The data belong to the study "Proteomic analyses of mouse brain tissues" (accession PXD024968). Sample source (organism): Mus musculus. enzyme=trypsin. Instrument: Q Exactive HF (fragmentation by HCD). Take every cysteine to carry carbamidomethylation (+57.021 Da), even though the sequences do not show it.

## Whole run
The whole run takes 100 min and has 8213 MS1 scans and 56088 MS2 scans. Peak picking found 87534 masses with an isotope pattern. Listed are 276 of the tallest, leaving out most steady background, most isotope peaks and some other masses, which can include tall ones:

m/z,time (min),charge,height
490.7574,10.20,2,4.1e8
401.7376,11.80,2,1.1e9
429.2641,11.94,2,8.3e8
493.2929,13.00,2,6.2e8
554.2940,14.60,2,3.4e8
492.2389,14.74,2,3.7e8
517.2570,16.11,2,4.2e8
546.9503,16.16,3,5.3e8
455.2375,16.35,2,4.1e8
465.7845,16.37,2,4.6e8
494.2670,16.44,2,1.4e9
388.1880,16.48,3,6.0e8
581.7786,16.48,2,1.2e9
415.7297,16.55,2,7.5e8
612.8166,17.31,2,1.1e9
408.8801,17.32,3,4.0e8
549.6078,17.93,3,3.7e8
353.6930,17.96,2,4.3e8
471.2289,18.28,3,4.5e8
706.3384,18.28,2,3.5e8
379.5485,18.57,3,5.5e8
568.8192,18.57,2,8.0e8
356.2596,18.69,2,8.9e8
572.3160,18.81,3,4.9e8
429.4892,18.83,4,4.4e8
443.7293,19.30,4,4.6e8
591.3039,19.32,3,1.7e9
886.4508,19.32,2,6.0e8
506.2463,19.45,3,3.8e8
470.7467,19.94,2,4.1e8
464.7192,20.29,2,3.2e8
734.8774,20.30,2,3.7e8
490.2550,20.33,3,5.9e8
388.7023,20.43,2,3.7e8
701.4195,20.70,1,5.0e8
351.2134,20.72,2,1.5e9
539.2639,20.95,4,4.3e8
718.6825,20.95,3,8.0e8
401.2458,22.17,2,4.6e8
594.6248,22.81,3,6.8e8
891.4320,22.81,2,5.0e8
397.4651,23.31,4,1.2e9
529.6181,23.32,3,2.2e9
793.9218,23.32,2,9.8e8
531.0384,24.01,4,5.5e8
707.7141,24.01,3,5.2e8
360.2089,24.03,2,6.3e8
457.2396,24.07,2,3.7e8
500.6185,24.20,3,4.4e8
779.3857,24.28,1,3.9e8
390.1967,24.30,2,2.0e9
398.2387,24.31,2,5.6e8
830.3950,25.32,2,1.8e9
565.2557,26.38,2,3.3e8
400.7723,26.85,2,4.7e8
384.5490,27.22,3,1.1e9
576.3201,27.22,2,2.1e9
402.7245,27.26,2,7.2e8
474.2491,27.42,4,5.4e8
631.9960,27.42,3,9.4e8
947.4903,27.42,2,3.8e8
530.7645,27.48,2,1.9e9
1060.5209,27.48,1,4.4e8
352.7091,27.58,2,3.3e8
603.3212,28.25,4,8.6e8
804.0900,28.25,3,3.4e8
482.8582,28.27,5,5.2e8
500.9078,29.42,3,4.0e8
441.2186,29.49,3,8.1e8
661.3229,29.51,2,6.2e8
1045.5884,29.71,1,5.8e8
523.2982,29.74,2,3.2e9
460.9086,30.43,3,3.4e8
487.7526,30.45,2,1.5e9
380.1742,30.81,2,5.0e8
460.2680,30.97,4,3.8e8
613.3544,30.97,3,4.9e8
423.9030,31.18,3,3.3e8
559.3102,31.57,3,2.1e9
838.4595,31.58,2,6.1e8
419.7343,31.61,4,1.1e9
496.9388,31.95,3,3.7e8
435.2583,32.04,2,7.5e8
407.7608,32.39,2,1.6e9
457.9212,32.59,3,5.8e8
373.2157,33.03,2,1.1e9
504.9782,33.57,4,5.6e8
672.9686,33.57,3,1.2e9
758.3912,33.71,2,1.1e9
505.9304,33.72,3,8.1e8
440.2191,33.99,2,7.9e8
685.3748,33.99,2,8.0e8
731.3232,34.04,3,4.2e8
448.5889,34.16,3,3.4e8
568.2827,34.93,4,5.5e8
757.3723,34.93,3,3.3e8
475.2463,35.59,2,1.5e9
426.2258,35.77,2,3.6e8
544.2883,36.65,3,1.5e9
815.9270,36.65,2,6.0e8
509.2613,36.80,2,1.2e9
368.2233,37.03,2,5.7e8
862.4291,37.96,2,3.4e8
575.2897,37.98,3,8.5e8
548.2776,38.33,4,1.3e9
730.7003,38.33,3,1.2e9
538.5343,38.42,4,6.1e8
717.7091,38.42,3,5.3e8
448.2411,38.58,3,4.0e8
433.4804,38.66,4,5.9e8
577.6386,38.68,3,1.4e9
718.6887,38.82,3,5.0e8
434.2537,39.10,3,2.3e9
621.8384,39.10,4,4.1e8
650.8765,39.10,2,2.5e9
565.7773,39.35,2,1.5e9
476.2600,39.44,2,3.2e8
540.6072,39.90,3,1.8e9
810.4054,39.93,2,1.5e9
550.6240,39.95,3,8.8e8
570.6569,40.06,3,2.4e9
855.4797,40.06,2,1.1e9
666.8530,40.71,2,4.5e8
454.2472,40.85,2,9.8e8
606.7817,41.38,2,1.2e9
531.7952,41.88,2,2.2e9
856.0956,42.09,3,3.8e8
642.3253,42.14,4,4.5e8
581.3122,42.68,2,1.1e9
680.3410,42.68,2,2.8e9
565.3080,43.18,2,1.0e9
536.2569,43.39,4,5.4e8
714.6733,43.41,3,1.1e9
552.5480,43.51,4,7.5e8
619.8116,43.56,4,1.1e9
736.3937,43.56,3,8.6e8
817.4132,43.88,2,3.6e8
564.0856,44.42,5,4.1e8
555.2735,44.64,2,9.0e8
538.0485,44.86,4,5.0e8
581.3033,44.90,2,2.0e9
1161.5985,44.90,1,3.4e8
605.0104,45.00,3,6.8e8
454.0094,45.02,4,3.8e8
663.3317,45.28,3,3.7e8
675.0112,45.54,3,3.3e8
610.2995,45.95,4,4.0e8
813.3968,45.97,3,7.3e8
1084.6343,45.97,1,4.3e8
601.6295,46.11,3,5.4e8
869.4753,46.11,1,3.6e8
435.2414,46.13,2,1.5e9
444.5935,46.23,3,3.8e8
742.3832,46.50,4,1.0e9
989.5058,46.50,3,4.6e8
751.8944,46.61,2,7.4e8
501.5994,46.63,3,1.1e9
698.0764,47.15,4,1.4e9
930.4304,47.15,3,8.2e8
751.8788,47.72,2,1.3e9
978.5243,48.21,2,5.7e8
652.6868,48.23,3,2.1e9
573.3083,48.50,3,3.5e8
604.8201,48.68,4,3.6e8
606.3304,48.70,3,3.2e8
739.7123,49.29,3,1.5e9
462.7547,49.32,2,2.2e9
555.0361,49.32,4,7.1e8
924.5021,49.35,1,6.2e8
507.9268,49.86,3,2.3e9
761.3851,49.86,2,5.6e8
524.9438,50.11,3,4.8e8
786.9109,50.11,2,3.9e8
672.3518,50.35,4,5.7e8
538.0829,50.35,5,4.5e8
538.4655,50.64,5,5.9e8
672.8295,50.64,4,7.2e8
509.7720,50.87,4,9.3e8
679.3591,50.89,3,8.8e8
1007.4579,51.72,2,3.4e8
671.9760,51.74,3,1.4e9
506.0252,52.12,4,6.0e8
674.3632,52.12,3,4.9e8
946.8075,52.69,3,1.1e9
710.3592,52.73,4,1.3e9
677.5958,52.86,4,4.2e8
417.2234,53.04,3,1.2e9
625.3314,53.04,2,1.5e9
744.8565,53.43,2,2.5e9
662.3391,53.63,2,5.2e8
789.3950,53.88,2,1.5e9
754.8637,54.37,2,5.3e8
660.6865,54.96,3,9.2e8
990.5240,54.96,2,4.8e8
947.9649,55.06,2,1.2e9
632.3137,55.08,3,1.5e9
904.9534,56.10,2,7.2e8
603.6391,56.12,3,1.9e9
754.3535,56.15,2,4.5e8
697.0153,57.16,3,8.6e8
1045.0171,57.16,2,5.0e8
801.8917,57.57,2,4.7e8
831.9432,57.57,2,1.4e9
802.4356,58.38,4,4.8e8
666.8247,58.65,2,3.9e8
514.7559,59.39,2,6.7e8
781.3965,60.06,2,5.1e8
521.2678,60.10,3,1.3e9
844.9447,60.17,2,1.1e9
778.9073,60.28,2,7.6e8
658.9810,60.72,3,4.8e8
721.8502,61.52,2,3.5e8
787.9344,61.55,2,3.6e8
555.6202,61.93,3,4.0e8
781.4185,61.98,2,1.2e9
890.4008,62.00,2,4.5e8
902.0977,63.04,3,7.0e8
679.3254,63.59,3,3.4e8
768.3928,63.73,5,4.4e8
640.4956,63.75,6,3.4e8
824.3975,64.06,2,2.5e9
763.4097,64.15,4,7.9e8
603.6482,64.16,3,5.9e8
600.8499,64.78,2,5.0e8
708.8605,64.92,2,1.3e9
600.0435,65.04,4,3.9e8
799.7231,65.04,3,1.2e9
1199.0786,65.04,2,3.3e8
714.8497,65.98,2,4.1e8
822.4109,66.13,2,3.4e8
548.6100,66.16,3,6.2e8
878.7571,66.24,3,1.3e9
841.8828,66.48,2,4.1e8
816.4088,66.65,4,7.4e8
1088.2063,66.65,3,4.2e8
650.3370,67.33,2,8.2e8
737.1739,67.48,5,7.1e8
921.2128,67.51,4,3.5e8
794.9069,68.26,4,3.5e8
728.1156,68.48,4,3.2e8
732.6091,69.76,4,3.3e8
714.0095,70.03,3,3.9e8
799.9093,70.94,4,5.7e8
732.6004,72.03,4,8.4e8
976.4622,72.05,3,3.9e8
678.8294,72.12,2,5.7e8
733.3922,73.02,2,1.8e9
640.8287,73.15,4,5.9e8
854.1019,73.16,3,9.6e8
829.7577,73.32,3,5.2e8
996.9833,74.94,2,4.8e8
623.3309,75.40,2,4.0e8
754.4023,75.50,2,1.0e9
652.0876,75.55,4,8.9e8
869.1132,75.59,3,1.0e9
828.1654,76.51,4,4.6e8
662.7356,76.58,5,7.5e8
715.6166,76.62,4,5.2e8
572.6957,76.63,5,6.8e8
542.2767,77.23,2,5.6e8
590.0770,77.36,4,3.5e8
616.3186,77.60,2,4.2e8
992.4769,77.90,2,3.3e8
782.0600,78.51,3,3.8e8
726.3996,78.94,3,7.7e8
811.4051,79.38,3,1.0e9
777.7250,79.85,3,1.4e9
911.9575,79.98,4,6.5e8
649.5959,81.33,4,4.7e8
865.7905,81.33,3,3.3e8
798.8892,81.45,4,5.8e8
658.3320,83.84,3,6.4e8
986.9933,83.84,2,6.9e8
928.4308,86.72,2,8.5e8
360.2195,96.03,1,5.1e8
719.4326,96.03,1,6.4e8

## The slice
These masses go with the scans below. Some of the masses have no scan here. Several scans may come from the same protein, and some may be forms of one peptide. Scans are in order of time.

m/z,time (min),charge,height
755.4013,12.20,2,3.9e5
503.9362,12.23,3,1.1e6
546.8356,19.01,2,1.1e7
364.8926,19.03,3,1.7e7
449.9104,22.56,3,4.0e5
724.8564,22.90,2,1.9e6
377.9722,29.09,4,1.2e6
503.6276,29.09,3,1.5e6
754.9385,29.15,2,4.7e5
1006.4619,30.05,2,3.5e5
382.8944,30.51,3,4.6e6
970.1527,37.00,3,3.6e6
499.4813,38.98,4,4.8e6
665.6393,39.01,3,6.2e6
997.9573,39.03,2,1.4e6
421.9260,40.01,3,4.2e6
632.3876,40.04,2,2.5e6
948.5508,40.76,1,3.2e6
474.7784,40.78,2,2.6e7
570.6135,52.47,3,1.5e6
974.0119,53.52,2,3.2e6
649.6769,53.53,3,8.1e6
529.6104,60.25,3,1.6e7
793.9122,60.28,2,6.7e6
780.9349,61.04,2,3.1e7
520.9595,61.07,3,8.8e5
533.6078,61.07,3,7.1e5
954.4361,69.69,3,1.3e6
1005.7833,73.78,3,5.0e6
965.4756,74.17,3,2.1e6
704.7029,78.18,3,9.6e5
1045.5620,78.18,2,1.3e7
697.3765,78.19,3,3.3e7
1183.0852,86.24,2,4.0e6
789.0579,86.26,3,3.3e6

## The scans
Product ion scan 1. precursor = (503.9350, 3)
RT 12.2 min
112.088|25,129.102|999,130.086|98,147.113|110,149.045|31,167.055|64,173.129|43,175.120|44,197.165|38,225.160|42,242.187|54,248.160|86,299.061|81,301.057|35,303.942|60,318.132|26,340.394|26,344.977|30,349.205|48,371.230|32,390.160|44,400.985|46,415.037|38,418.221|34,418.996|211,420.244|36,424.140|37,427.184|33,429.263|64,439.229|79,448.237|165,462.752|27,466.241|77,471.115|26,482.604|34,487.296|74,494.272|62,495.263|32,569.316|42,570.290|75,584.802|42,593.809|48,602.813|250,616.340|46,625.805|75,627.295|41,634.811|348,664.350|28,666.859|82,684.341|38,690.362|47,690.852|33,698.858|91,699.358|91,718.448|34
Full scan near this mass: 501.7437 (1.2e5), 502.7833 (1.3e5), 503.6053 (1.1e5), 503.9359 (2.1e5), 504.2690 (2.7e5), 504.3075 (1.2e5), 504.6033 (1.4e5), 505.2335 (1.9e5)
Identified fragments: 147.11 = y1; 248.16 = y2; 349.21 = y3; 420.24 = y4; 570.29 = y10²⁺; 634.81 = y11²⁺; 698.86 = y12²⁺; 466.24 = y12³⁺; 242.19 = b2; 371.23 = b3; 129.10 = y1-H2O; 130.09 = y1-NH3; 602.81 = y11-CH4SO²⁺; 625.81 = y11-H2O²⁺; 666.86 = y12-CH4SO²⁺; 225.16 = b2-NH3; 482.60 = p-CH4SO³⁺; 112.09 = R-NH3 immonium; 699.36 = y12²⁺ isotope
Possible peptides:
1. LKETDRM(ox)SIATTK, probability 0.99
From: Titin (Ttn, A2ASS6)

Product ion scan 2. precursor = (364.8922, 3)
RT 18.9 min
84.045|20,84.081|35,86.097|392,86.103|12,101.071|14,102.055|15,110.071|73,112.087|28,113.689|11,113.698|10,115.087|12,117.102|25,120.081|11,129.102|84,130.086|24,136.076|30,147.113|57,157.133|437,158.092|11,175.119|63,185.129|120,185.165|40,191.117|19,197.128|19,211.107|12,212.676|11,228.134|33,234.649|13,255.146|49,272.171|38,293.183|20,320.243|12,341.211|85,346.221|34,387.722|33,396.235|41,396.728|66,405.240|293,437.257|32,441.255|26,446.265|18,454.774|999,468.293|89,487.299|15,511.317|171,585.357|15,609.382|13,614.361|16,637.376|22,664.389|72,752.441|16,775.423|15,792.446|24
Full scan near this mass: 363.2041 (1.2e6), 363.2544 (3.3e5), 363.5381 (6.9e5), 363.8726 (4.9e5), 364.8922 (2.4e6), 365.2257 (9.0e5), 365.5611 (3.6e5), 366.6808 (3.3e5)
Identified fragments: 175.12 = y1; 272.17 = y2; 468.29 = y4; 234.65 = y4²⁺; 341.21 = y6²⁺; 405.24 = y7²⁺; 454.77 = y8²⁺; 511.32 = y9²⁺; 185.13 = b2; 158.09 = y1-NH3; 255.15 = y2-NH3; 664.39 = y6-NH3; 792.45 = y7-NH3; 396.73 = y7-NH3²⁺; 446.27 = y8-NH3²⁺; 157.13 = a2; 197.13 = int. PV; 228.13 = int. VQ; 441.26 = int. VQGR; 84.05 = Q-NH3 immonium; 86.10 = L/I immonium; 101.07 = Q immonium; 112.09 = R-NH3 immonium
Possible peptides:
1. ALVQGRPVPR, probability 0.99
From: Titin (Ttn, A2ASS6)

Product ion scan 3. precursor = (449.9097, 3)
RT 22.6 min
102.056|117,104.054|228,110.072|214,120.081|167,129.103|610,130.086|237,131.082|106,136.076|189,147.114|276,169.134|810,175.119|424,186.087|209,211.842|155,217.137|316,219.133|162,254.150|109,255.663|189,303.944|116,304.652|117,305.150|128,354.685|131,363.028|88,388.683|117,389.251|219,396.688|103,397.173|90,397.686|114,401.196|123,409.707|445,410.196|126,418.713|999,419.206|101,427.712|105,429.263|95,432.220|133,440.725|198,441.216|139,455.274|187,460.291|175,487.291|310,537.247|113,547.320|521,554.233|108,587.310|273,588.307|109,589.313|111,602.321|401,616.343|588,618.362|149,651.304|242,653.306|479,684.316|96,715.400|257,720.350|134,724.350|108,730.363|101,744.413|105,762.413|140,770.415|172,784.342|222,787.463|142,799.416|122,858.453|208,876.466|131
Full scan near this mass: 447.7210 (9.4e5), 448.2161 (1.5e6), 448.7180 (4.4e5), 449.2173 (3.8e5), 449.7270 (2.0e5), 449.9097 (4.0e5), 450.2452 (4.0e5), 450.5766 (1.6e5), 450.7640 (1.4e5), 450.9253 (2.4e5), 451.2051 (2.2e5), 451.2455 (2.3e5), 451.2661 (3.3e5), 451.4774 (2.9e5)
Identified fragments: 175.12 = y1; 389.25 = y3; 460.29 = y4; 547.32 = y5; 618.36 = y6; 762.41 = y8; 455.27 = b4; 730.36 = b7; 587.31 = b12²⁺; 744.41 = y8-H2O; 219.13 = b4-H2O²⁺; 104.05 = M immonium
Possible peptides:
1. LRNAMGSASATIR, probability 0.99
From: Titin (Ttn, A2ASS6)

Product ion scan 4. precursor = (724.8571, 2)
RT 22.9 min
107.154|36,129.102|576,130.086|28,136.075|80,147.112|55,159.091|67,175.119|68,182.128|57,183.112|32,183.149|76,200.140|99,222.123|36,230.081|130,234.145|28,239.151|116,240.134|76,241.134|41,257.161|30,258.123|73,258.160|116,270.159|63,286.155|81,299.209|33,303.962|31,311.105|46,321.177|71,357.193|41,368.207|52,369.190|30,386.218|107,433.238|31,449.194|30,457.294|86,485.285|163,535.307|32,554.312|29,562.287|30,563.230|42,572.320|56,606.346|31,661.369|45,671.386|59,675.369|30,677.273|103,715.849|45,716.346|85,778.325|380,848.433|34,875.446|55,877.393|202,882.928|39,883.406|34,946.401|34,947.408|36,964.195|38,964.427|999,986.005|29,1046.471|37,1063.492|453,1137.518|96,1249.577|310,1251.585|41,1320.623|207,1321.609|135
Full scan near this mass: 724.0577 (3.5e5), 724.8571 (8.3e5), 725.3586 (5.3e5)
Identified fragments: 175.12 = y1; 449.19 = y3; 563.23 = y4; 677.27 = y5; 778.33 = y6; 877.39 = y7; 964.43 = y8; 1063.49 = y9; 1249.58 = y10; 1320.62 = y11; 200.14 = b2; 386.22 = b3; 485.29 = b4; 572.32 = b5; 671.39 = b6; 946.40 = y8-H2O; 947.41 = y8-NH3; 1046.47 = y9-NH3; 182.13 = b2-H2O; 183.11 = b2-NH3; 368.21 = b3-H2O; 369.19 = b3-NH3; 554.31 = b5-H2O; 457.29 = a4; 715.85 = p-H2O²⁺; 716.35 = p-NH3²⁺; 258.12 = int. AW; 258.16 = int. WV-CO; 286.16 = int. WV; 357.19 = int. AWV; 159.09 = W immonium
Possible peptides:
1. KAWVSVTNNCNR, probability 0.99
From: Titin (Ttn, A2ASS6)

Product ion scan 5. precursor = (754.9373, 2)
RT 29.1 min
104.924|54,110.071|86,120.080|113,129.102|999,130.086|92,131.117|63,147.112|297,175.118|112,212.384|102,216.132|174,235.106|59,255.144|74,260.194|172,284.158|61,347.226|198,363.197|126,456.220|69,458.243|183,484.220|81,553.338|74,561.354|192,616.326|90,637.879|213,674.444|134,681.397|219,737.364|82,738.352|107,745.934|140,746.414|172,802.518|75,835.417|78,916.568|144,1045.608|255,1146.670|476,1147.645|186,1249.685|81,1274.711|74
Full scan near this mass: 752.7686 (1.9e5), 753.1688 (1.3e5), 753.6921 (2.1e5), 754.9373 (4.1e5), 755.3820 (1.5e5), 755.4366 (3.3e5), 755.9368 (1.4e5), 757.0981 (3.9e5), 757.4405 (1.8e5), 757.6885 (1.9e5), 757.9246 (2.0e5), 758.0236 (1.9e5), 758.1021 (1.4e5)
Identified fragments: 147.11 = y1; 260.19 = y2; 347.23 = y3; 561.35 = y5; 674.44 = y6; 802.52 = y7; 916.57 = y8; 1045.61 = y9; 1146.67 = y10; 637.88 = y11²⁺; 681.40 = y12²⁺; 235.11 = b2; 363.20 = b3; 835.42 = b7; 1249.69 = b11; 129.10 = y1-H2O; 130.09 = y1-NH3; 616.33 = b11-H2O²⁺; 745.93 = p-H2O²⁺; 746.41 = p-NH3²⁺; 216.13 = int. SK; 120.08 = F immonium
Possible peptides:
1. FSKTENKITLSIK, probability 0.99
From: Titin (Ttn, A2ASS6)

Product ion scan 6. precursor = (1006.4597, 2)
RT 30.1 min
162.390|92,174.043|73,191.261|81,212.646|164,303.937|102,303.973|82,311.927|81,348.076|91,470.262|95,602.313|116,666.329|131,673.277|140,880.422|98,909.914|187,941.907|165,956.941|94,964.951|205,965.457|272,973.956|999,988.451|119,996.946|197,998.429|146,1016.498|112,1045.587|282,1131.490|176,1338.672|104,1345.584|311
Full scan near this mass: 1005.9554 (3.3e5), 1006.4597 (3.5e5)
Identified fragments: 666.33 = y5; 880.42 = y7; 673.28 = b5; 1131.49 = b9; 1345.58 = b11; 973.96 = p-CH4SO²⁺; 996.95 = p-H2O²⁺
Possible peptides:
1. EREEEPVFDVDSEM(ox)RK selected as M+1, probability 0.60
From: Titin (Ttn, A2ASS6), if the peptide is right

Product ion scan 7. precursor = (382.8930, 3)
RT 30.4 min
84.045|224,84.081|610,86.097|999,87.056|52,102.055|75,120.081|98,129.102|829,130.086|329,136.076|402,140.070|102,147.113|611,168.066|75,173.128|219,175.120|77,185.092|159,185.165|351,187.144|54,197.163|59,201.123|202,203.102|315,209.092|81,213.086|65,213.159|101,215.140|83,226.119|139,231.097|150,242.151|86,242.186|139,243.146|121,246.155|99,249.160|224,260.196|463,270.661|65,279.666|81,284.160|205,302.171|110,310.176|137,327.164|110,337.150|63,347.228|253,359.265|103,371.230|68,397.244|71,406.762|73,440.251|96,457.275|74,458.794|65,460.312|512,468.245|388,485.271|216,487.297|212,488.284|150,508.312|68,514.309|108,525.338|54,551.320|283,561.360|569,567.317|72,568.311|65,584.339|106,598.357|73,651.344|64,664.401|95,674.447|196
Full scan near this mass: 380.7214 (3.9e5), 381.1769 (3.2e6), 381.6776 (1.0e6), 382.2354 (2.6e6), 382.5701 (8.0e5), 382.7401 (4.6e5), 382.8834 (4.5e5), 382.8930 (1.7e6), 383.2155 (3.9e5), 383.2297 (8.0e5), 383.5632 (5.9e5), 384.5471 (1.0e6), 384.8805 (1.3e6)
Against scan 5, the neutral mass is about 362.20 Da lighter. The peaks in common include scan 5's y1, y2, y3, y5 and y6.
Identified fragments: 147.11 = y1; 260.20 = y2; 347.23 = y3; 460.31 = y4; 561.36 = y5; 674.45 = y6; 458.79 = y8²⁺; 231.10 = b2; 129.10 = y1-H2O; 130.09 = y1-NH3; 514.31 = y9-H2O²⁺; 213.09 = b2-H2O; 568.31 = b5-H2O; 203.10 = a2; 284.16 = int. TLS-H2O; 302.17 = int. TLS; 457.28 = int. NKIT; 84.05 = E-H2O immonium; 84.08 = K-NH3 immonium; 86.10 = L/I immonium; 87.06 = N immonium; 102.06 = E immonium
Possible peptides:
1. TENKITLSIK, probability 0.90
From: Titin (Ttn, A2ASS6)
Probable second peptide in the scan: KIENVTTVLK [z=3] - 242.19 = b2; 359.27 = y3; 371.23 = b3; 485.27 = b4; 584.34 = b5

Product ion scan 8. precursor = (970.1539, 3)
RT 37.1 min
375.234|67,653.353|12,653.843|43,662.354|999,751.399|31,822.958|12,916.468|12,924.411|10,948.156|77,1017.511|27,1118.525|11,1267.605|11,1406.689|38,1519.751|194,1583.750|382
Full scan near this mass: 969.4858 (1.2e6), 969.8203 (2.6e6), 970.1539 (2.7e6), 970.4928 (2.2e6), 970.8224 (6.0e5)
Identified fragments: 375.23 = y3; 916.47 = y8; 662.35 = y12²⁺; 1583.75 = b15; 653.35 = y12-H2O²⁺; 653.84 = y12-NH3²⁺; 1519.75 = b15-CH4SO; 948.16 = p-CH4SO³⁺
Possible peptides:
1. ASEASRPIM(ox)AQNPVDPPGRPEVTDVTR selected as M+2, probability 0.55
From: Titin (Ttn, A2ASS6), if the peptide is right

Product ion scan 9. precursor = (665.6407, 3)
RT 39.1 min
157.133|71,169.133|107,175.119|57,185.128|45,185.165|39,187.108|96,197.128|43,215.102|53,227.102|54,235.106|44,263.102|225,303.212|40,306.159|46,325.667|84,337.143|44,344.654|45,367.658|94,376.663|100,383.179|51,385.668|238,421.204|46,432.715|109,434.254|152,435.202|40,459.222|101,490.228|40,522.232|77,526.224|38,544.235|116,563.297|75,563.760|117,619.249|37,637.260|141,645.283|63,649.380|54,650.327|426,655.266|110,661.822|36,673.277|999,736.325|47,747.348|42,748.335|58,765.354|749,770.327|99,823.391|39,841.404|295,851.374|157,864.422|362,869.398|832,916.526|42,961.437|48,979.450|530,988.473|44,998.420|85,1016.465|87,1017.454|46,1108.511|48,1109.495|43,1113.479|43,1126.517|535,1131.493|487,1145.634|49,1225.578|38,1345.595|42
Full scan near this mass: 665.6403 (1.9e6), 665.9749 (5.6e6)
Identified fragments: 303.21 = y2; 434.25 = y3; 563.30 = y4; 650.33 = y5; 325.67 = y5²⁺; 765.35 = y6; 383.18 = y6²⁺; 864.42 = y7; 432.72 = y7²⁺; 979.45 = y8; 490.23 = y8²⁺; 1126.52 = y9; 563.76 = y9²⁺; 1225.58 = y10; 661.82 = y11²⁺; 544.24 = b4; 673.28 = b5; 337.14 = b5²⁺; 770.33 = b6; 385.67 = b6²⁺; 869.40 = b7; 435.20 = b7²⁺; 1016.47 = b8; 1131.49 = b9; 1345.60 = b11; 747.35 = y6-H2O; 961.44 = y8-H2O; 1108.51 = y9-H2O; 1109.50 = y9-NH3; 526.22 = b4-H2O; 655.27 = b5-H2O; 376.66 = b6-H2O²⁺; 1113.48 = b9-H2O; 645.28 = a5; 841.40 = a7; 988.47 = a8; 169.13 = int. PV-CO; 187.11 = int. DV-CO; 197.13 = int. PV; 215.10 = int. DV; 227.10 = int. EP; 235.11 = int. FD-CO; 263.10 = int. FD; 459.22 = int. PVFD
Possible peptides:
1. EREEEPVFDVDSEMRK, probability 0.99
From: Titin (Ttn, A2ASS6)

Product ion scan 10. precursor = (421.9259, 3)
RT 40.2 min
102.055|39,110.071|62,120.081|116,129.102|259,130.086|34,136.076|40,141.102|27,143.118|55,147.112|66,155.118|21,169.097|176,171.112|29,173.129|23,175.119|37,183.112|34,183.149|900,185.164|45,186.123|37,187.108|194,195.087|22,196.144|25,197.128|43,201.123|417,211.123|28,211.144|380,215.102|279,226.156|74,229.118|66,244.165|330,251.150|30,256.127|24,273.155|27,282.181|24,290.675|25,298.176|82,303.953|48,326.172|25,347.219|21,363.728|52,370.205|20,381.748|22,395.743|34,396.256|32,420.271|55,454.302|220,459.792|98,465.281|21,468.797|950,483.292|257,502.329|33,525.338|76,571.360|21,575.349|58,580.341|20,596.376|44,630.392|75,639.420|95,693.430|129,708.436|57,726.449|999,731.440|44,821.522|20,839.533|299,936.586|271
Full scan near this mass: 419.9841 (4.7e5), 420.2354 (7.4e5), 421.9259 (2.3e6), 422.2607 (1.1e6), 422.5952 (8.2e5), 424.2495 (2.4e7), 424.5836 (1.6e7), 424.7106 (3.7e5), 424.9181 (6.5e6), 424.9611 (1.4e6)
Identified fragments: 147.11 = y1; 244.17 = y2; 454.30 = y4; 639.42 = y6; 726.45 = y7; 363.73 = y7²⁺; 839.53 = y8; 420.27 = y8²⁺; 936.59 = y9; 468.80 = y9²⁺; 525.34 = y10²⁺; 215.10 = b2; 129.10 = y1-H2O; 130.09 = y1-NH3; 226.16 = y2-H2O; 708.44 = y7-H2O; 821.52 = y8-H2O; 459.79 = y9-H2O²⁺; 187.11 = a2; 173.13 = int. IS-CO; 183.11 = int. IS-H2O; 183.15 = int. IP-CO; 186.12 = int. GK; 201.12 = int. IS; 211.14 = int. IP; 229.12 = int. DI; 273.16 = int. SGK; 298.18 = int. PIS; 326.17 = int. DIP; 370.21 = int. SGKP; 483.29 = int. PISGK; 580.34 = int. PISGKP
Possible peptides:
1. VDIPISGKPLPK, probability 0.99
From: Titin (Ttn, A2ASS6)

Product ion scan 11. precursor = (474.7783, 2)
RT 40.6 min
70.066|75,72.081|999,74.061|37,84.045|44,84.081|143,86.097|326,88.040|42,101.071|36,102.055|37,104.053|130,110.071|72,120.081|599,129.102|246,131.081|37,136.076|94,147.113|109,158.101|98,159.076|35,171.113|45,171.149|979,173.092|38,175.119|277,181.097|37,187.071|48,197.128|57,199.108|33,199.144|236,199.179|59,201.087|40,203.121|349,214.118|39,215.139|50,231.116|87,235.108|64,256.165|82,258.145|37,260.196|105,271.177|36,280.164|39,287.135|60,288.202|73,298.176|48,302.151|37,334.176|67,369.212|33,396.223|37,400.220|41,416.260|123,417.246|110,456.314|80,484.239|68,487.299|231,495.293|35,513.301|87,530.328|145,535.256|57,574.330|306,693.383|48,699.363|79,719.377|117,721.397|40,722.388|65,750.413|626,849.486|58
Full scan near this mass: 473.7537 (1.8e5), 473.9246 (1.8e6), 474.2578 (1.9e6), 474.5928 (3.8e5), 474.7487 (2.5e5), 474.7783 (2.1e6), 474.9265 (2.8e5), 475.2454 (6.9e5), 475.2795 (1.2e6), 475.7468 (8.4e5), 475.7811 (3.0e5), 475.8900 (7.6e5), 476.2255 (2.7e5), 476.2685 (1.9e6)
Identified fragments: 175.12 = y1; 417.25 = y3; 530.33 = y4; 750.41 = y6; 849.49 = y7; 199.14 = b2; 256.17 = b3; 287.14 = y2-NH3; 400.22 = y3-NH3; 513.30 = y4-NH3; 171.15 = a2; 334.18 = int. GYI; 72.08 = V immonium; 84.05 = E-H2O immonium; 86.10 = L/I immonium; 102.06 = E immonium; 136.08 = Y immonium
Possible peptides:
1. VVGYIIER, probability 0.99
From: Titin (Ttn, A2ASS6)
Probable second peptide in the scan: KSPTVADFSAQIR [z=3] - 288.20 = y2; 416.26 = y3; 487.30 = y4; 574.33 = y5; 699.36 = b7; 721.40 = y6

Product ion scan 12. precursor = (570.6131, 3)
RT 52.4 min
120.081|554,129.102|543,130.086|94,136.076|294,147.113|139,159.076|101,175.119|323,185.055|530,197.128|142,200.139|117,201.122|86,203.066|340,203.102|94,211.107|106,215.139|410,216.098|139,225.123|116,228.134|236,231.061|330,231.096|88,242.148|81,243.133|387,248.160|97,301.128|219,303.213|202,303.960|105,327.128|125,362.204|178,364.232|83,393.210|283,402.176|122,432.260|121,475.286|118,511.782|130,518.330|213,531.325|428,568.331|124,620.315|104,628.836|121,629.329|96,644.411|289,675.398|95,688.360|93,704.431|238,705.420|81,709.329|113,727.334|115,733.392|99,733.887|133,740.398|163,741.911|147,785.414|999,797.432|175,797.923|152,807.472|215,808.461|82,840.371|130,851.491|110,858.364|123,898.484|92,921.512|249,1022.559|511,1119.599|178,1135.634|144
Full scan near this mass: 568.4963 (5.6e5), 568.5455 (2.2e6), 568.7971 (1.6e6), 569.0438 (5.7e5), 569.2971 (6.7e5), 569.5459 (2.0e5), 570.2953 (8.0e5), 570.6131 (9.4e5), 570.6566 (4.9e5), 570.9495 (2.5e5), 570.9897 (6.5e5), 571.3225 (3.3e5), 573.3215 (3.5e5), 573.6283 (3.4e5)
Identified fragments: 175.12 = y1; 303.21 = y2; 432.26 = y3; 531.33 = y4; 644.41 = y5; 807.47 = y6; 921.51 = y7; 1022.56 = y8; 511.78 = y8²⁺; 1135.63 = y9; 568.33 = y9²⁺; 740.40 = y13²⁺; 231.06 = b2; 203.07 = a2; 216.10 = int. GGT; 136.08 = Y immonium
Possible peptides:
1. DDGGTEITNYIVEKR, probability 0.99
From: Titin (Ttn, A2ASS6)
Probable second peptide in the scan: VQLLHTQNTSLINTK [z=3] - 147.11 = y1; 228.13 = b2; 248.16 = y2; 362.20 = y3; 475.29 = y4; 675.40 = y6; 1119.60 = y10

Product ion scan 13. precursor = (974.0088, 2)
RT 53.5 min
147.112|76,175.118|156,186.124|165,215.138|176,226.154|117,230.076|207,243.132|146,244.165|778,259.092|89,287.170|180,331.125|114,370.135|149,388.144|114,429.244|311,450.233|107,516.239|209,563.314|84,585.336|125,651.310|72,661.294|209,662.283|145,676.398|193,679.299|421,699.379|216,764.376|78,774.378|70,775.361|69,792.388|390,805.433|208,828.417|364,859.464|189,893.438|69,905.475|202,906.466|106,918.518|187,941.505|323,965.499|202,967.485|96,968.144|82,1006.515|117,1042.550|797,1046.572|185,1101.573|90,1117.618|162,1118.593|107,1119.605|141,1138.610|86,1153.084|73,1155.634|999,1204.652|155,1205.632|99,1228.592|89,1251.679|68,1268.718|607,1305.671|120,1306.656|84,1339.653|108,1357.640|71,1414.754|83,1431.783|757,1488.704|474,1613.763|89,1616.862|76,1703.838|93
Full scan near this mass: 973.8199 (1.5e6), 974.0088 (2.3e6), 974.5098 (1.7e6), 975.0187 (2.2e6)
Identified fragments: 147.11 = y1; 244.17 = y2; 429.24 = y4; 585.34 = y6; 699.38 = y7; 828.42 = y8; 941.51 = y9; 1042.55 = y10; 1155.63 = y11; 1268.72 = y12; 1431.78 = y13; 859.46 = y16²⁺; 230.08 = b2; 331.13 = b3; 388.14 = b4; 516.24 = b5; 679.30 = b6; 792.39 = b7; 905.48 = b8; 1006.52 = b9; 1119.61 = b10; 1703.84 = b16; 226.15 = y2-H2O; 1138.61 = y11-NH3; 1251.68 = y12-NH3; 1414.75 = y13-NH3; 370.14 = b4-H2O; 661.29 = b6-H2O; 662.28 = b6-NH3; 774.38 = b7-H2O; 775.36 = b7-NH3; 651.31 = a6; 965.50 = p-NH3²⁺; 186.12 = int. GK; 215.14 = int. LT; 243.13 = int. IE; 287.17 = int. TGK; 450.23 = int. TGKY
Possible peptides:
1. NDTGKYILTIENGVGQPK, probability 0.99
From: Titin (Ttn, A2ASS6)

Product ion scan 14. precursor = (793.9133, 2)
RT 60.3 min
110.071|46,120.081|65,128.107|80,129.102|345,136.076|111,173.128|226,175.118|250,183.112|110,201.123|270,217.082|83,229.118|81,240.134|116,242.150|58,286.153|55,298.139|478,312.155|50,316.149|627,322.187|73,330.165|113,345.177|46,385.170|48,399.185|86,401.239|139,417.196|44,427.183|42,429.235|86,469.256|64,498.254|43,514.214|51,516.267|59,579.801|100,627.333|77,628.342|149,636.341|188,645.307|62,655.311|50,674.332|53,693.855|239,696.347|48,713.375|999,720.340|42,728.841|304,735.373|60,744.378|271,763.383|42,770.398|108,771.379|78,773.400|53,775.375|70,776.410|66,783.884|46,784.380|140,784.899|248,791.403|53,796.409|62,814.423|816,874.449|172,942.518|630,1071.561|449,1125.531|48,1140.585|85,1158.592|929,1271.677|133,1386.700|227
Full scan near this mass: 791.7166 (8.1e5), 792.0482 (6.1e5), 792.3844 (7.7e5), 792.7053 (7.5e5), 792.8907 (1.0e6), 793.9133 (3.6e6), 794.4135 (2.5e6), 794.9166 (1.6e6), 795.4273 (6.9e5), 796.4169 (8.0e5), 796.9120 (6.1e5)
Identified fragments: 175.12 = y1; 322.19 = y2; 469.26 = y3; 713.38 = y5; 814.42 = y6; 942.52 = y7; 1071.56 = y8; 1158.59 = y9; 579.80 = y9²⁺; 1271.68 = y10; 636.34 = y10²⁺; 1386.70 = y11; 693.86 = y11²⁺; 744.38 = y12²⁺; 201.12 = b2; 316.15 = b3; 429.24 = b4; 516.27 = b5; 645.31 = b6; 773.40 = b7; 874.45 = b8; 696.35 = y5-NH3; 796.41 = y6-H2O; 1140.59 = y9-H2O; 627.33 = y10-H2O²⁺; 735.37 = y12-H2O²⁺; 183.11 = b2-H2O; 298.14 = b3-H2O; 498.25 = b5-H2O; 173.13 = a2; 401.24 = a4; 217.08 = int. TD; 229.12 = int. DL; 312.16 = int. TDL-H2O; 330.17 = int. TDL; 345.18 = int. SEK; 417.20 = int. TDLS; 120.08 = F immonium
Possible peptides:
1. VTDLSEKTPFFFR, probability 0.99
From: Titin (Ttn, A2ASS6)

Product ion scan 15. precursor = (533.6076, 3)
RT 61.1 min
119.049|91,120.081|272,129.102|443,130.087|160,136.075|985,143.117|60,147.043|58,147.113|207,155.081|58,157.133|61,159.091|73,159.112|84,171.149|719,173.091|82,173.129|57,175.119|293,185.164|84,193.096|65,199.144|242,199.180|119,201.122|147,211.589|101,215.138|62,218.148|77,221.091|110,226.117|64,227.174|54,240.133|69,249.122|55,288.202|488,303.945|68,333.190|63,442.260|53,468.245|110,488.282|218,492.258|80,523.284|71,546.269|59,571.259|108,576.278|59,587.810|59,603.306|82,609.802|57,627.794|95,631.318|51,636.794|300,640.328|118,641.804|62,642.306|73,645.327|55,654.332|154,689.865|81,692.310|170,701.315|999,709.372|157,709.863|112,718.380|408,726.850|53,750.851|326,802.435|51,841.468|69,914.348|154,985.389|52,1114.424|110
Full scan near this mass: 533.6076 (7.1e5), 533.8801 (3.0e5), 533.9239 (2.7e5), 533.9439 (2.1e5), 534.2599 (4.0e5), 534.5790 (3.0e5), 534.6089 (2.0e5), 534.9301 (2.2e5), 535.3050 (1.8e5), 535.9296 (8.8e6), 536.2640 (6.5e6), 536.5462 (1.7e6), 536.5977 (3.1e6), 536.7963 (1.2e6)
Identified fragments: 147.11 = y1; 218.15 = y2; 159.11 = y3²⁺; 640.33 = y12²⁺; 689.87 = y13²⁺; 718.38 = y14²⁺; 221.09 = b2; 129.10 = y1-H2O; 130.09 = y1-NH3; 201.12 = y2-NH3; 587.81 = y11-H2O²⁺; 631.32 = y12-H2O²⁺; 709.37 = y14-H2O²⁺; 709.86 = y14-NH3²⁺; 193.10 = a2; 136.08 = Y immonium
Possible peptides:
1. YGVSEPLASNIIVAK with a calcium ion in place of two protons (+37.947 Da) (unlocalised), probability 0.40
From: Titin (Ttn, A2ASS6), if the peptide is right

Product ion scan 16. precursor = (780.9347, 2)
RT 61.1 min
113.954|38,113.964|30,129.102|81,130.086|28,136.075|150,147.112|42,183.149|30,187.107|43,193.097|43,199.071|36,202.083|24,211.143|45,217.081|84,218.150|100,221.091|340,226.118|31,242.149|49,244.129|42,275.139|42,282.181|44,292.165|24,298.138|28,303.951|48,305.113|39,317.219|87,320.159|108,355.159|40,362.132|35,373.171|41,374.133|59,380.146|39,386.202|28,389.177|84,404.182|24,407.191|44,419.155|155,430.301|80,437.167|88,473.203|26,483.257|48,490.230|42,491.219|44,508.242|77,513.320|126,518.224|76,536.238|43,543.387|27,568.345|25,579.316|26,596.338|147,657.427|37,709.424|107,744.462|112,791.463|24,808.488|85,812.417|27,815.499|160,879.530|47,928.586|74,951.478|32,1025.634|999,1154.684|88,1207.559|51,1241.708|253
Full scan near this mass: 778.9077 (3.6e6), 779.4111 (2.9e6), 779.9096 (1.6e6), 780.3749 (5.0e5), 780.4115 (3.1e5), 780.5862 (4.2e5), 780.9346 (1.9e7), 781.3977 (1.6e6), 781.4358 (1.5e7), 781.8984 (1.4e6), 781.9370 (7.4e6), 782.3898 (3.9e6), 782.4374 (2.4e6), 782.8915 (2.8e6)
Identified fragments: 147.11 = y1; 218.15 = y2; 317.22 = y3; 430.30 = y4; 543.39 = y5; 657.43 = y6; 744.46 = y7; 815.50 = y8; 928.59 = y9; 1025.63 = y10; 513.32 = y10²⁺; 1154.68 = y11; 1241.71 = y12; 221.09 = b2; 320.16 = b3; 407.19 = b4; 536.24 = b5; 129.10 = y1-H2O; 130.09 = y1-NH3; 389.18 = b4-H2O; 518.22 = b5-H2O; 193.10 = a2; 292.17 = a3; 508.24 = a5; 183.15 = int. PL-CO; 187.11 = int. VS; 199.07 = int. SE-H2O; 202.08 = int. SN; 211.14 = int. PL; 217.08 = int. SE; 226.12 = int. GVS-H2O; 244.13 = int. GVS; 282.18 = int. PLA; 373.17 = int. GVSE; 386.20 = int. LASN; 483.26 = int. PLASN; 596.34 = int. PLASNI; 136.08 = Y immonium
Possible peptides:
1. YGVSEPLASNIIVAK, probability 0.99
From: Titin (Ttn, A2ASS6)

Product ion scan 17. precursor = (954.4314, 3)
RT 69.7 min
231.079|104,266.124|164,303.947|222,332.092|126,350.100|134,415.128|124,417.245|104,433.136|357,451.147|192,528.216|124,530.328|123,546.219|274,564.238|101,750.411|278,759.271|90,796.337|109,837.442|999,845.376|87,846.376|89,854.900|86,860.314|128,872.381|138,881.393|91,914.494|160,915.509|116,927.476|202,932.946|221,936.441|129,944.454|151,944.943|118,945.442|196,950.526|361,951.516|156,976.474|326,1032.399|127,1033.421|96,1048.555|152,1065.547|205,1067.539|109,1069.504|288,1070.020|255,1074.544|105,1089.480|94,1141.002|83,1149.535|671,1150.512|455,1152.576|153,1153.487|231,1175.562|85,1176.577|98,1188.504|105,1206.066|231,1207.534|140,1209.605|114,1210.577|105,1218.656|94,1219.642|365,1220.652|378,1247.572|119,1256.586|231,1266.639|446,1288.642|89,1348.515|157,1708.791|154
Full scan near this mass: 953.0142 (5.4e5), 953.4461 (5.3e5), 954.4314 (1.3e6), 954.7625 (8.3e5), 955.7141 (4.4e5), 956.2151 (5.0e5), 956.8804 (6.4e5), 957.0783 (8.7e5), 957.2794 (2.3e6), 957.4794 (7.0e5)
Identified fragments: 417.25 = y3; 530.33 = y4; 750.41 = y6; 837.44 = y7; 950.53 = y8; 1065.55 = y9; 1152.58 = y10; 1209.61 = y11; 1266.64 = y12; 1708.79 = y16; 854.90 = y16²⁺; 932.95 = y17²⁺; 976.47 = y18²⁺; 1069.50 = y19²⁺; 1149.54 = y20²⁺; 1206.07 = y21²⁺; 1256.59 = y22²⁺; 350.10 = b3; 451.15 = b4; 564.24 = b5; 1141.00 = y20-NH3²⁺; 1247.57 = y22-H2O²⁺; 332.09 = b3-H2O; 433.14 = b4-H2O; 546.22 = b5-H2O; 1089.48 = b9-CH4SO
Possible peptides:
1. DSM(ox)TLCWSRPETDGGSDISGYIIER, probability 0.99
From: Titin (Ttn, A2ASS6)

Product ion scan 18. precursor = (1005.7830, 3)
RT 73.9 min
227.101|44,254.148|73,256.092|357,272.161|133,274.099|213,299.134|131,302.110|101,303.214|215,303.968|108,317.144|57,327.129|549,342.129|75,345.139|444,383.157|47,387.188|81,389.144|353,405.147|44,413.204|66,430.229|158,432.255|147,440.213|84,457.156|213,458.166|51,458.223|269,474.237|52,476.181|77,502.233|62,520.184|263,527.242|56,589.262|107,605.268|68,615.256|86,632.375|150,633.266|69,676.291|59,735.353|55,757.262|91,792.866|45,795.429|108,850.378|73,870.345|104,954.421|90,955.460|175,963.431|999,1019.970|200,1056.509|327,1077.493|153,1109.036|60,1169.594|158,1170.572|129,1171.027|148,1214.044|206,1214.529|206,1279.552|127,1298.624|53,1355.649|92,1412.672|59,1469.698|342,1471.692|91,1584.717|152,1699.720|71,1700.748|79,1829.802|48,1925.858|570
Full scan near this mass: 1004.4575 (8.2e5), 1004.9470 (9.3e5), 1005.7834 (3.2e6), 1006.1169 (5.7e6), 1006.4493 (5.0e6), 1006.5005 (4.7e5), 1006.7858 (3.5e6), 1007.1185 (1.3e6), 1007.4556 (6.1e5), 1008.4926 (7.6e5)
Identified fragments: 303.21 = y2; 432.26 = y3; 632.38 = y5; 795.43 = y6; 955.46 = y7; 1056.51 = y8; 1169.59 = y9; 1298.62 = y10; 1355.65 = y11; 1412.67 = y12; 1469.70 = y13; 735.35 = y13²⁺; 1584.72 = y14; 792.87 = y14²⁺; 850.38 = y15²⁺; 1925.86 = y17; 963.43 = y17²⁺; 1019.97 = y18²⁺; 1077.49 = y19²⁺; 1214.04 = y21²⁺; 1279.55 = y22²⁺; 274.10 = b3; 345.14 = b4; 458.22 = b5; 589.26 = b6; 676.29 = b7; 954.42 = y17-H2O²⁺; 256.09 = b3-H2O; 327.13 = b4-H2O; 440.21 = b5-H2O; 317.14 = a4; 430.23 = a5; 227.10 = int. PE; 254.15 = int. SAI-H2O; 272.16 = int. SAI; 302.11 = int. WD; 342.13 = int. PED; 387.19 = int. DSAI; 389.14 = int. SWD; 457.16 = int. PEDD; 520.18 = int. MSWD
Possible peptides:
1. ADSAIMSWDIPEDDGGGEITCYSIEKR, probability 0.99
From: Titin (Ttn, A2ASS6)

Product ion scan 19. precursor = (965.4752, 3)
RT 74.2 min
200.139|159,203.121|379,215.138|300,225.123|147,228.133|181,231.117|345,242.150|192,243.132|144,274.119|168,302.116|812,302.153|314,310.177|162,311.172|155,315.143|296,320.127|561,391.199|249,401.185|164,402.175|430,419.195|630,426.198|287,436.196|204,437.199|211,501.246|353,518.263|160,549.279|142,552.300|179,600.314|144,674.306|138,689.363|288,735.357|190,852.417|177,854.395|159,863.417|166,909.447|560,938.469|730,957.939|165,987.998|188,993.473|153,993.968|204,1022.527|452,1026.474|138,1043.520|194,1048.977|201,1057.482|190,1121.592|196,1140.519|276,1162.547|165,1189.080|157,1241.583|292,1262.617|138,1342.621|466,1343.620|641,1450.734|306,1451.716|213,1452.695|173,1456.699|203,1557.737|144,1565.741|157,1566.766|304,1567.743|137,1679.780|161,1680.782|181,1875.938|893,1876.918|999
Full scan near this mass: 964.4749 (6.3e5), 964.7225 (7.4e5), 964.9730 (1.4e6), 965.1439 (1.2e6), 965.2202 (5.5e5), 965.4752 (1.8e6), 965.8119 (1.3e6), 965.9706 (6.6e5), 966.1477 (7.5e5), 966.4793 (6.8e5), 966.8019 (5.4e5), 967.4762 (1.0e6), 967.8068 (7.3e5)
Identified fragments: 310.18 = y2; 552.30 = y4; 689.36 = y5; 852.42 = y6; 909.45 = y7; 1022.53 = y8; 1121.59 = y9; 1450.73 = y13; 1565.74 = y14; 1679.78 = y15; 1875.94 = y17; 938.47 = y17²⁺; 988.00 = y18²⁺; 1189.08 = y21²⁺; 320.13 = b3; 419.20 = b4; 518.26 = b5; 1043.52 = y19-H2O²⁺; 302.12 = b3-H2O; 401.19 = b4-H2O; 391.20 = a4; 311.17 = int. PVN; 426.20 = int. PVND; 1680.78 = y15 isotope
Possible peptides:
1. STMVVSWQ(deam)VPVNDGGSQVIGYHLEYK, probability 0.55
2. STMVVSWQVPVNDGGSQVIGYHLEYK selected as M+1, probability 0.35
From: Titin (Ttn, A2ASS6)

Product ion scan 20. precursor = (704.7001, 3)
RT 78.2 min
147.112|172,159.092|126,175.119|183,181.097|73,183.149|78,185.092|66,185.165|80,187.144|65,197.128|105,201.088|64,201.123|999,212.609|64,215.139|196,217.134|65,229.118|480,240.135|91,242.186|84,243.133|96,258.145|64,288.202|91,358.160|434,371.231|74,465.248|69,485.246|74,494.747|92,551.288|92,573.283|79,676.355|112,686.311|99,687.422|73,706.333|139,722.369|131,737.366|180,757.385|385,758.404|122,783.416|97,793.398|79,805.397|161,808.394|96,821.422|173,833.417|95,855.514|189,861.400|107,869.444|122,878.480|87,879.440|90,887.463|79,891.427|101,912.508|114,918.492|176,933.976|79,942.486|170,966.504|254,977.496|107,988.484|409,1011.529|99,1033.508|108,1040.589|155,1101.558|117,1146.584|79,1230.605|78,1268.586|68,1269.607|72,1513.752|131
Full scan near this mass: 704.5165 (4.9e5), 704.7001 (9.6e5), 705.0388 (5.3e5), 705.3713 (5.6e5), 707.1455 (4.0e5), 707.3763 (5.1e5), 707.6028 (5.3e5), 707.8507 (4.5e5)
Identified fragments: nothing assigned
Possible peptides: not identified

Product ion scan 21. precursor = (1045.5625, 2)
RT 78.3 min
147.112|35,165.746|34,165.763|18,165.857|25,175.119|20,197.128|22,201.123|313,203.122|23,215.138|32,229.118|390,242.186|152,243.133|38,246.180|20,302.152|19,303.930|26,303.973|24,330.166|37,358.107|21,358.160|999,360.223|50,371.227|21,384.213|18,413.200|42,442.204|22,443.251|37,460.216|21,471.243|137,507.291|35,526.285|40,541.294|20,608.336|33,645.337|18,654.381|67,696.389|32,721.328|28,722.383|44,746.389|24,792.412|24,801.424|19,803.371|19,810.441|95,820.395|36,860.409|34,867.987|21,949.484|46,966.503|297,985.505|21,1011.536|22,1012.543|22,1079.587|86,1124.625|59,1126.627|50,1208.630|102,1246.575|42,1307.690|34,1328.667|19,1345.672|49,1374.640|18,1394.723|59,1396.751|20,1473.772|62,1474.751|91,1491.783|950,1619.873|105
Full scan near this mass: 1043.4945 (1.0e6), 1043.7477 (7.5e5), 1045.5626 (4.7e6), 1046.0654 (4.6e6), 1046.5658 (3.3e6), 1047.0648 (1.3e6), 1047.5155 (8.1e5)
Identified fragments: 147.11 = y1; 246.18 = y2; 360.22 = y3; 507.29 = y4; 608.34 = y5; 722.38 = y6; 966.50 = y8; 1079.59 = y9; 1208.63 = y10; 1307.69 = y11; 1394.72 = y12; 1491.78 = y13; 746.39 = y13²⁺; 1619.87 = y14; 810.44 = y14²⁺; 229.12 = b2; 358.16 = b3; 471.24 = b4; 696.39 = b6; 1011.54 = b9; 1124.63 = b10; 792.41 = b14²⁺; 949.48 = y8-NH3; 1473.77 = y13-H2O; 1474.75 = y13-NH3; 201.12 = a2; 330.17 = a3; 443.25 = a4; 215.14 = int. IE-CO; 242.19 = int. IK; 243.13 = int. IE; 371.23 = int. EIK; 413.20 = int. PSVE; 460.22 = int. PFNT; 526.29 = int. PSVEL; 721.33 = int. PFNTFN; 1012.54 = b9 isotope
Possible peptides:
1. DIEIKPSVELPFNTFNVK, probability 0.99
From: Titin (Ttn, A2ASS6)

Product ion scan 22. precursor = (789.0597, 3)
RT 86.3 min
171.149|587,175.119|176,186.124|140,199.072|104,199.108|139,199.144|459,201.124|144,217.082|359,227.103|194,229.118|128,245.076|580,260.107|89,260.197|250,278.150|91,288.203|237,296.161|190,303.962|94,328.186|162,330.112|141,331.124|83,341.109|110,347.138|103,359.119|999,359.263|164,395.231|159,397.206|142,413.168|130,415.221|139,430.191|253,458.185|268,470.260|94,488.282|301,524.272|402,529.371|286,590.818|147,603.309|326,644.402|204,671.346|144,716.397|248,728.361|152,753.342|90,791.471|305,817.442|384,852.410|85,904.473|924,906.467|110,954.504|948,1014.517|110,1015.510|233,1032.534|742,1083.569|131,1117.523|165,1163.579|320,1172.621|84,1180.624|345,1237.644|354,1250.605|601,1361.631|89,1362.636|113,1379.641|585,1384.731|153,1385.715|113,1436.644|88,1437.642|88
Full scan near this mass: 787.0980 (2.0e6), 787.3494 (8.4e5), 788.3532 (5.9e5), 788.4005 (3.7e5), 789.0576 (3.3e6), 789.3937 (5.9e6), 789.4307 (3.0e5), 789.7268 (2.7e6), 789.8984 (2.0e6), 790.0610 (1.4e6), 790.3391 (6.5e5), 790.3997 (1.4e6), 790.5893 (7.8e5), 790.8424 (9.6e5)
Identified fragments: 260.20 = y2; 359.26 = y3; 529.37 = y5; 644.40 = y6; 791.47 = y7; 1083.57 = y9; 1180.62 = y10; 590.82 = y10²⁺; 1237.64 = y11; 1384.73 = y12; 954.50 = y17²⁺; 245.08 = b2; 359.12 = b3; 458.19 = b4; 753.34 = b7; 852.41 = b8; 341.11 = b3-H2O; 217.08 = a2; 331.12 = a3; 430.19 = a4; 278.15 = int. PPT-H2O; 296.16 = int. PPT; 395.23 = int. VPPT; 524.27 = int. PPTVE
Possible peptides:
1. DENVPPTVEFGPEYFDGLVIK, probability 0.99
From: Titin (Ttn, A2ASS6)
Probable second peptide in the scan: VVESMQSTLDAEIR [z=2] - 175.12 = y1; 199.14 = b2; 288.20 = y2; 328.19 = b3; 415.22 = b4; 488.28 = y4; 603.31 = y5; 716.40 = y6; 817.44 = y7; 904.47 = y8; 1032.53 = y9; 1163.58 = y10; 1250.61 = y11; 1379.64 = y12

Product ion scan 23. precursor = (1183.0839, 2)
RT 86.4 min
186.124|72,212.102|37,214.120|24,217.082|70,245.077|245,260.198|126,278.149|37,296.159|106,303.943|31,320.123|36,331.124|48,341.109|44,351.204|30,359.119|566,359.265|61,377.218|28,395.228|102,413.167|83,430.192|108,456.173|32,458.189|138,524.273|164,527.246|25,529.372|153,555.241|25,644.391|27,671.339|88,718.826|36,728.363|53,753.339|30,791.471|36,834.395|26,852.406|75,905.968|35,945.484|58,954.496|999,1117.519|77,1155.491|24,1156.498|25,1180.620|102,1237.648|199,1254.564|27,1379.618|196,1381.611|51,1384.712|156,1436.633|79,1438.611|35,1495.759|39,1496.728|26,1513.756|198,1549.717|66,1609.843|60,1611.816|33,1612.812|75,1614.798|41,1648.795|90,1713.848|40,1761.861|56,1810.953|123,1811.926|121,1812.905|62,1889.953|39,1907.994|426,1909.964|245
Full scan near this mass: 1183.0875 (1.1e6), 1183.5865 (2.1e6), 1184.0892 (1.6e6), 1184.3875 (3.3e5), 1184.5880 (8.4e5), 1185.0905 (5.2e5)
The same neutral mass as scan 22, at another charge and at about the same time. Shared peaks include scan 22's y3, y5, y6, y7, y10, y11, y12 and y17²⁺.
Identified fragments: 260.20 = y2; 359.27 = y3; 529.37 = y5; 644.39 = y6; 791.47 = y7; 1180.62 = y10; 1237.65 = y11; 1384.71 = y12; 1513.76 = y13; 1612.81 = y14; 1713.85 = y15; 1810.95 = y16; 905.97 = y16²⁺; 1907.99 = y17; 954.50 = y17²⁺; 245.08 = b2; 359.12 = b3; 458.19 = b4; 555.24 = b5; 753.34 = b7; 852.41 = b8; 1495.76 = y13-H2O; 1496.73 = y13-NH3; 1889.95 = y17-H2O; 945.48 = y17-H2O²⁺; 341.11 = b3-H2O; 834.40 = b8-H2O; 217.08 = a2; 331.12 = a3; 430.19 = a4; 527.25 = a5; 186.12 = int. NV-CO; 214.12 = int. NV; 278.15 = int. PPT-H2O; 296.16 = int. PPT; 320.12 = int. FDG; 395.23 = int. VPPT; 524.27 = int. PPTVE; 671.34 = int. PPTVEF
Possible peptides:
1. DENVPPTVEFGPEYFDGLVIK, probability 0.99
From: Titin (Ttn, A2ASS6)

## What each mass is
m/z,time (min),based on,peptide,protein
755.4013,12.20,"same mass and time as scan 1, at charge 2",LKETDRM(ox)SIATTK,Ttn
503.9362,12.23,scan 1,LKETDRM(ox)SIATTK,Ttn
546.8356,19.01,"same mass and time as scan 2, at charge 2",ALVQGRPVPR,Ttn
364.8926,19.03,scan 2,ALVQGRPVPR,Ttn
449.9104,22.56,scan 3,LRNAMGSASATIR,Ttn
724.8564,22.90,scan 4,KAWVSVTNNCNR,Ttn
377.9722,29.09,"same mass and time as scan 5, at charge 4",FSKTENKITLSIK,Ttn
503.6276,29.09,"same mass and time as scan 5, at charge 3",FSKTENKITLSIK,Ttn
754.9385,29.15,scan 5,FSKTENKITLSIK,Ttn
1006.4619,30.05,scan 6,EREEEPVFDVDSEM(ox)RK selected as M+1 (uncertain),"Ttn, if the peptide is right"
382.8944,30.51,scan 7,TENKITLSIK,Ttn
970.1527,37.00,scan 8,ASEASRPIM(ox)AQNPVDPPGRPEVTDVTR selected as M+2 (uncertain),"Ttn, if the peptide is right"
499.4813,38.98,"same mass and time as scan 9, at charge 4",EREEEPVFDVDSEMRK,Ttn
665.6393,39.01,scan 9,EREEEPVFDVDSEMRK,Ttn
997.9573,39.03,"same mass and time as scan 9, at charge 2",EREEEPVFDVDSEMRK,Ttn
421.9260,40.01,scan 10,VDIPISGKPLPK,Ttn
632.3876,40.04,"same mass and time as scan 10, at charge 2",VDIPISGKPLPK,Ttn
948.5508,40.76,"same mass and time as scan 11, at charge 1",VVGYIIER,Ttn
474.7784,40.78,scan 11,VVGYIIER,Ttn
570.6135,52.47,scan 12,DDGGTEITNYIVEKR,Ttn
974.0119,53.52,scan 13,NDTGKYILTIENGVGQPK,Ttn
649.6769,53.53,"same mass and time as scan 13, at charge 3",NDTGKYILTIENGVGQPK,Ttn
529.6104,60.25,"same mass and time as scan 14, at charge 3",VTDLSEKTPFFFR,Ttn
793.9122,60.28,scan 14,VTDLSEKTPFFFR,Ttn
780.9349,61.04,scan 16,YGVSEPLASNIIVAK,Ttn
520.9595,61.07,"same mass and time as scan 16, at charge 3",YGVSEPLASNIIVAK,Ttn
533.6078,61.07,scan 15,"YGVSEPLASNIIVAK and a calcium ion in place of two protons (+37.947 Da), position not fixed by the fragments (only a guess)","Ttn, if the peptide is right"
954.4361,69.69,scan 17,DSM(ox)TLCWSRPETDGGSDISGYIIER,Ttn
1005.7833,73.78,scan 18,ADSAIMSWDIPEDDGGGEITCYSIEKR,Ttn
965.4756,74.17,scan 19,STMVVSWQ(deam)VPVNDGGSQVIGYHLEYK (modification uncertain),Ttn
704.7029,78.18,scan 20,unknown,-
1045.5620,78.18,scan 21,DIEIKPSVELPFNTFNVK,Ttn
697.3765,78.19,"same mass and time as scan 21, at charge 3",DIEIKPSVELPFNTFNVK,Ttn
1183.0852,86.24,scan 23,DENVPPTVEFGPEYFDGLVIK,Ttn
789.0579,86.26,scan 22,DENVPPTVEFGPEYFDGLVIK,Ttn

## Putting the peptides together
- Scans 1, 2, 3, 4, 5, 7, 9, 10, 11, 12, 13, 14, 16, 17, 18, 19, 21, 22 and 23: 18 peptides of Titin (Ttn, A2ASS6). These scans cover residues 27179-27196, 27390-27415, 27786-27810, 27968-27983, 28111-28122, 28285-28296, 28736-28748, 29126-29143, 29215-29227, 29401-29413, 29460-29486, 29526-29540, 29740-29760, 29769-29778, 30477-30489, 30556-30570 and 30759-30766 of its 35213 residues. Scans 6, 8 and 15 may belong here too.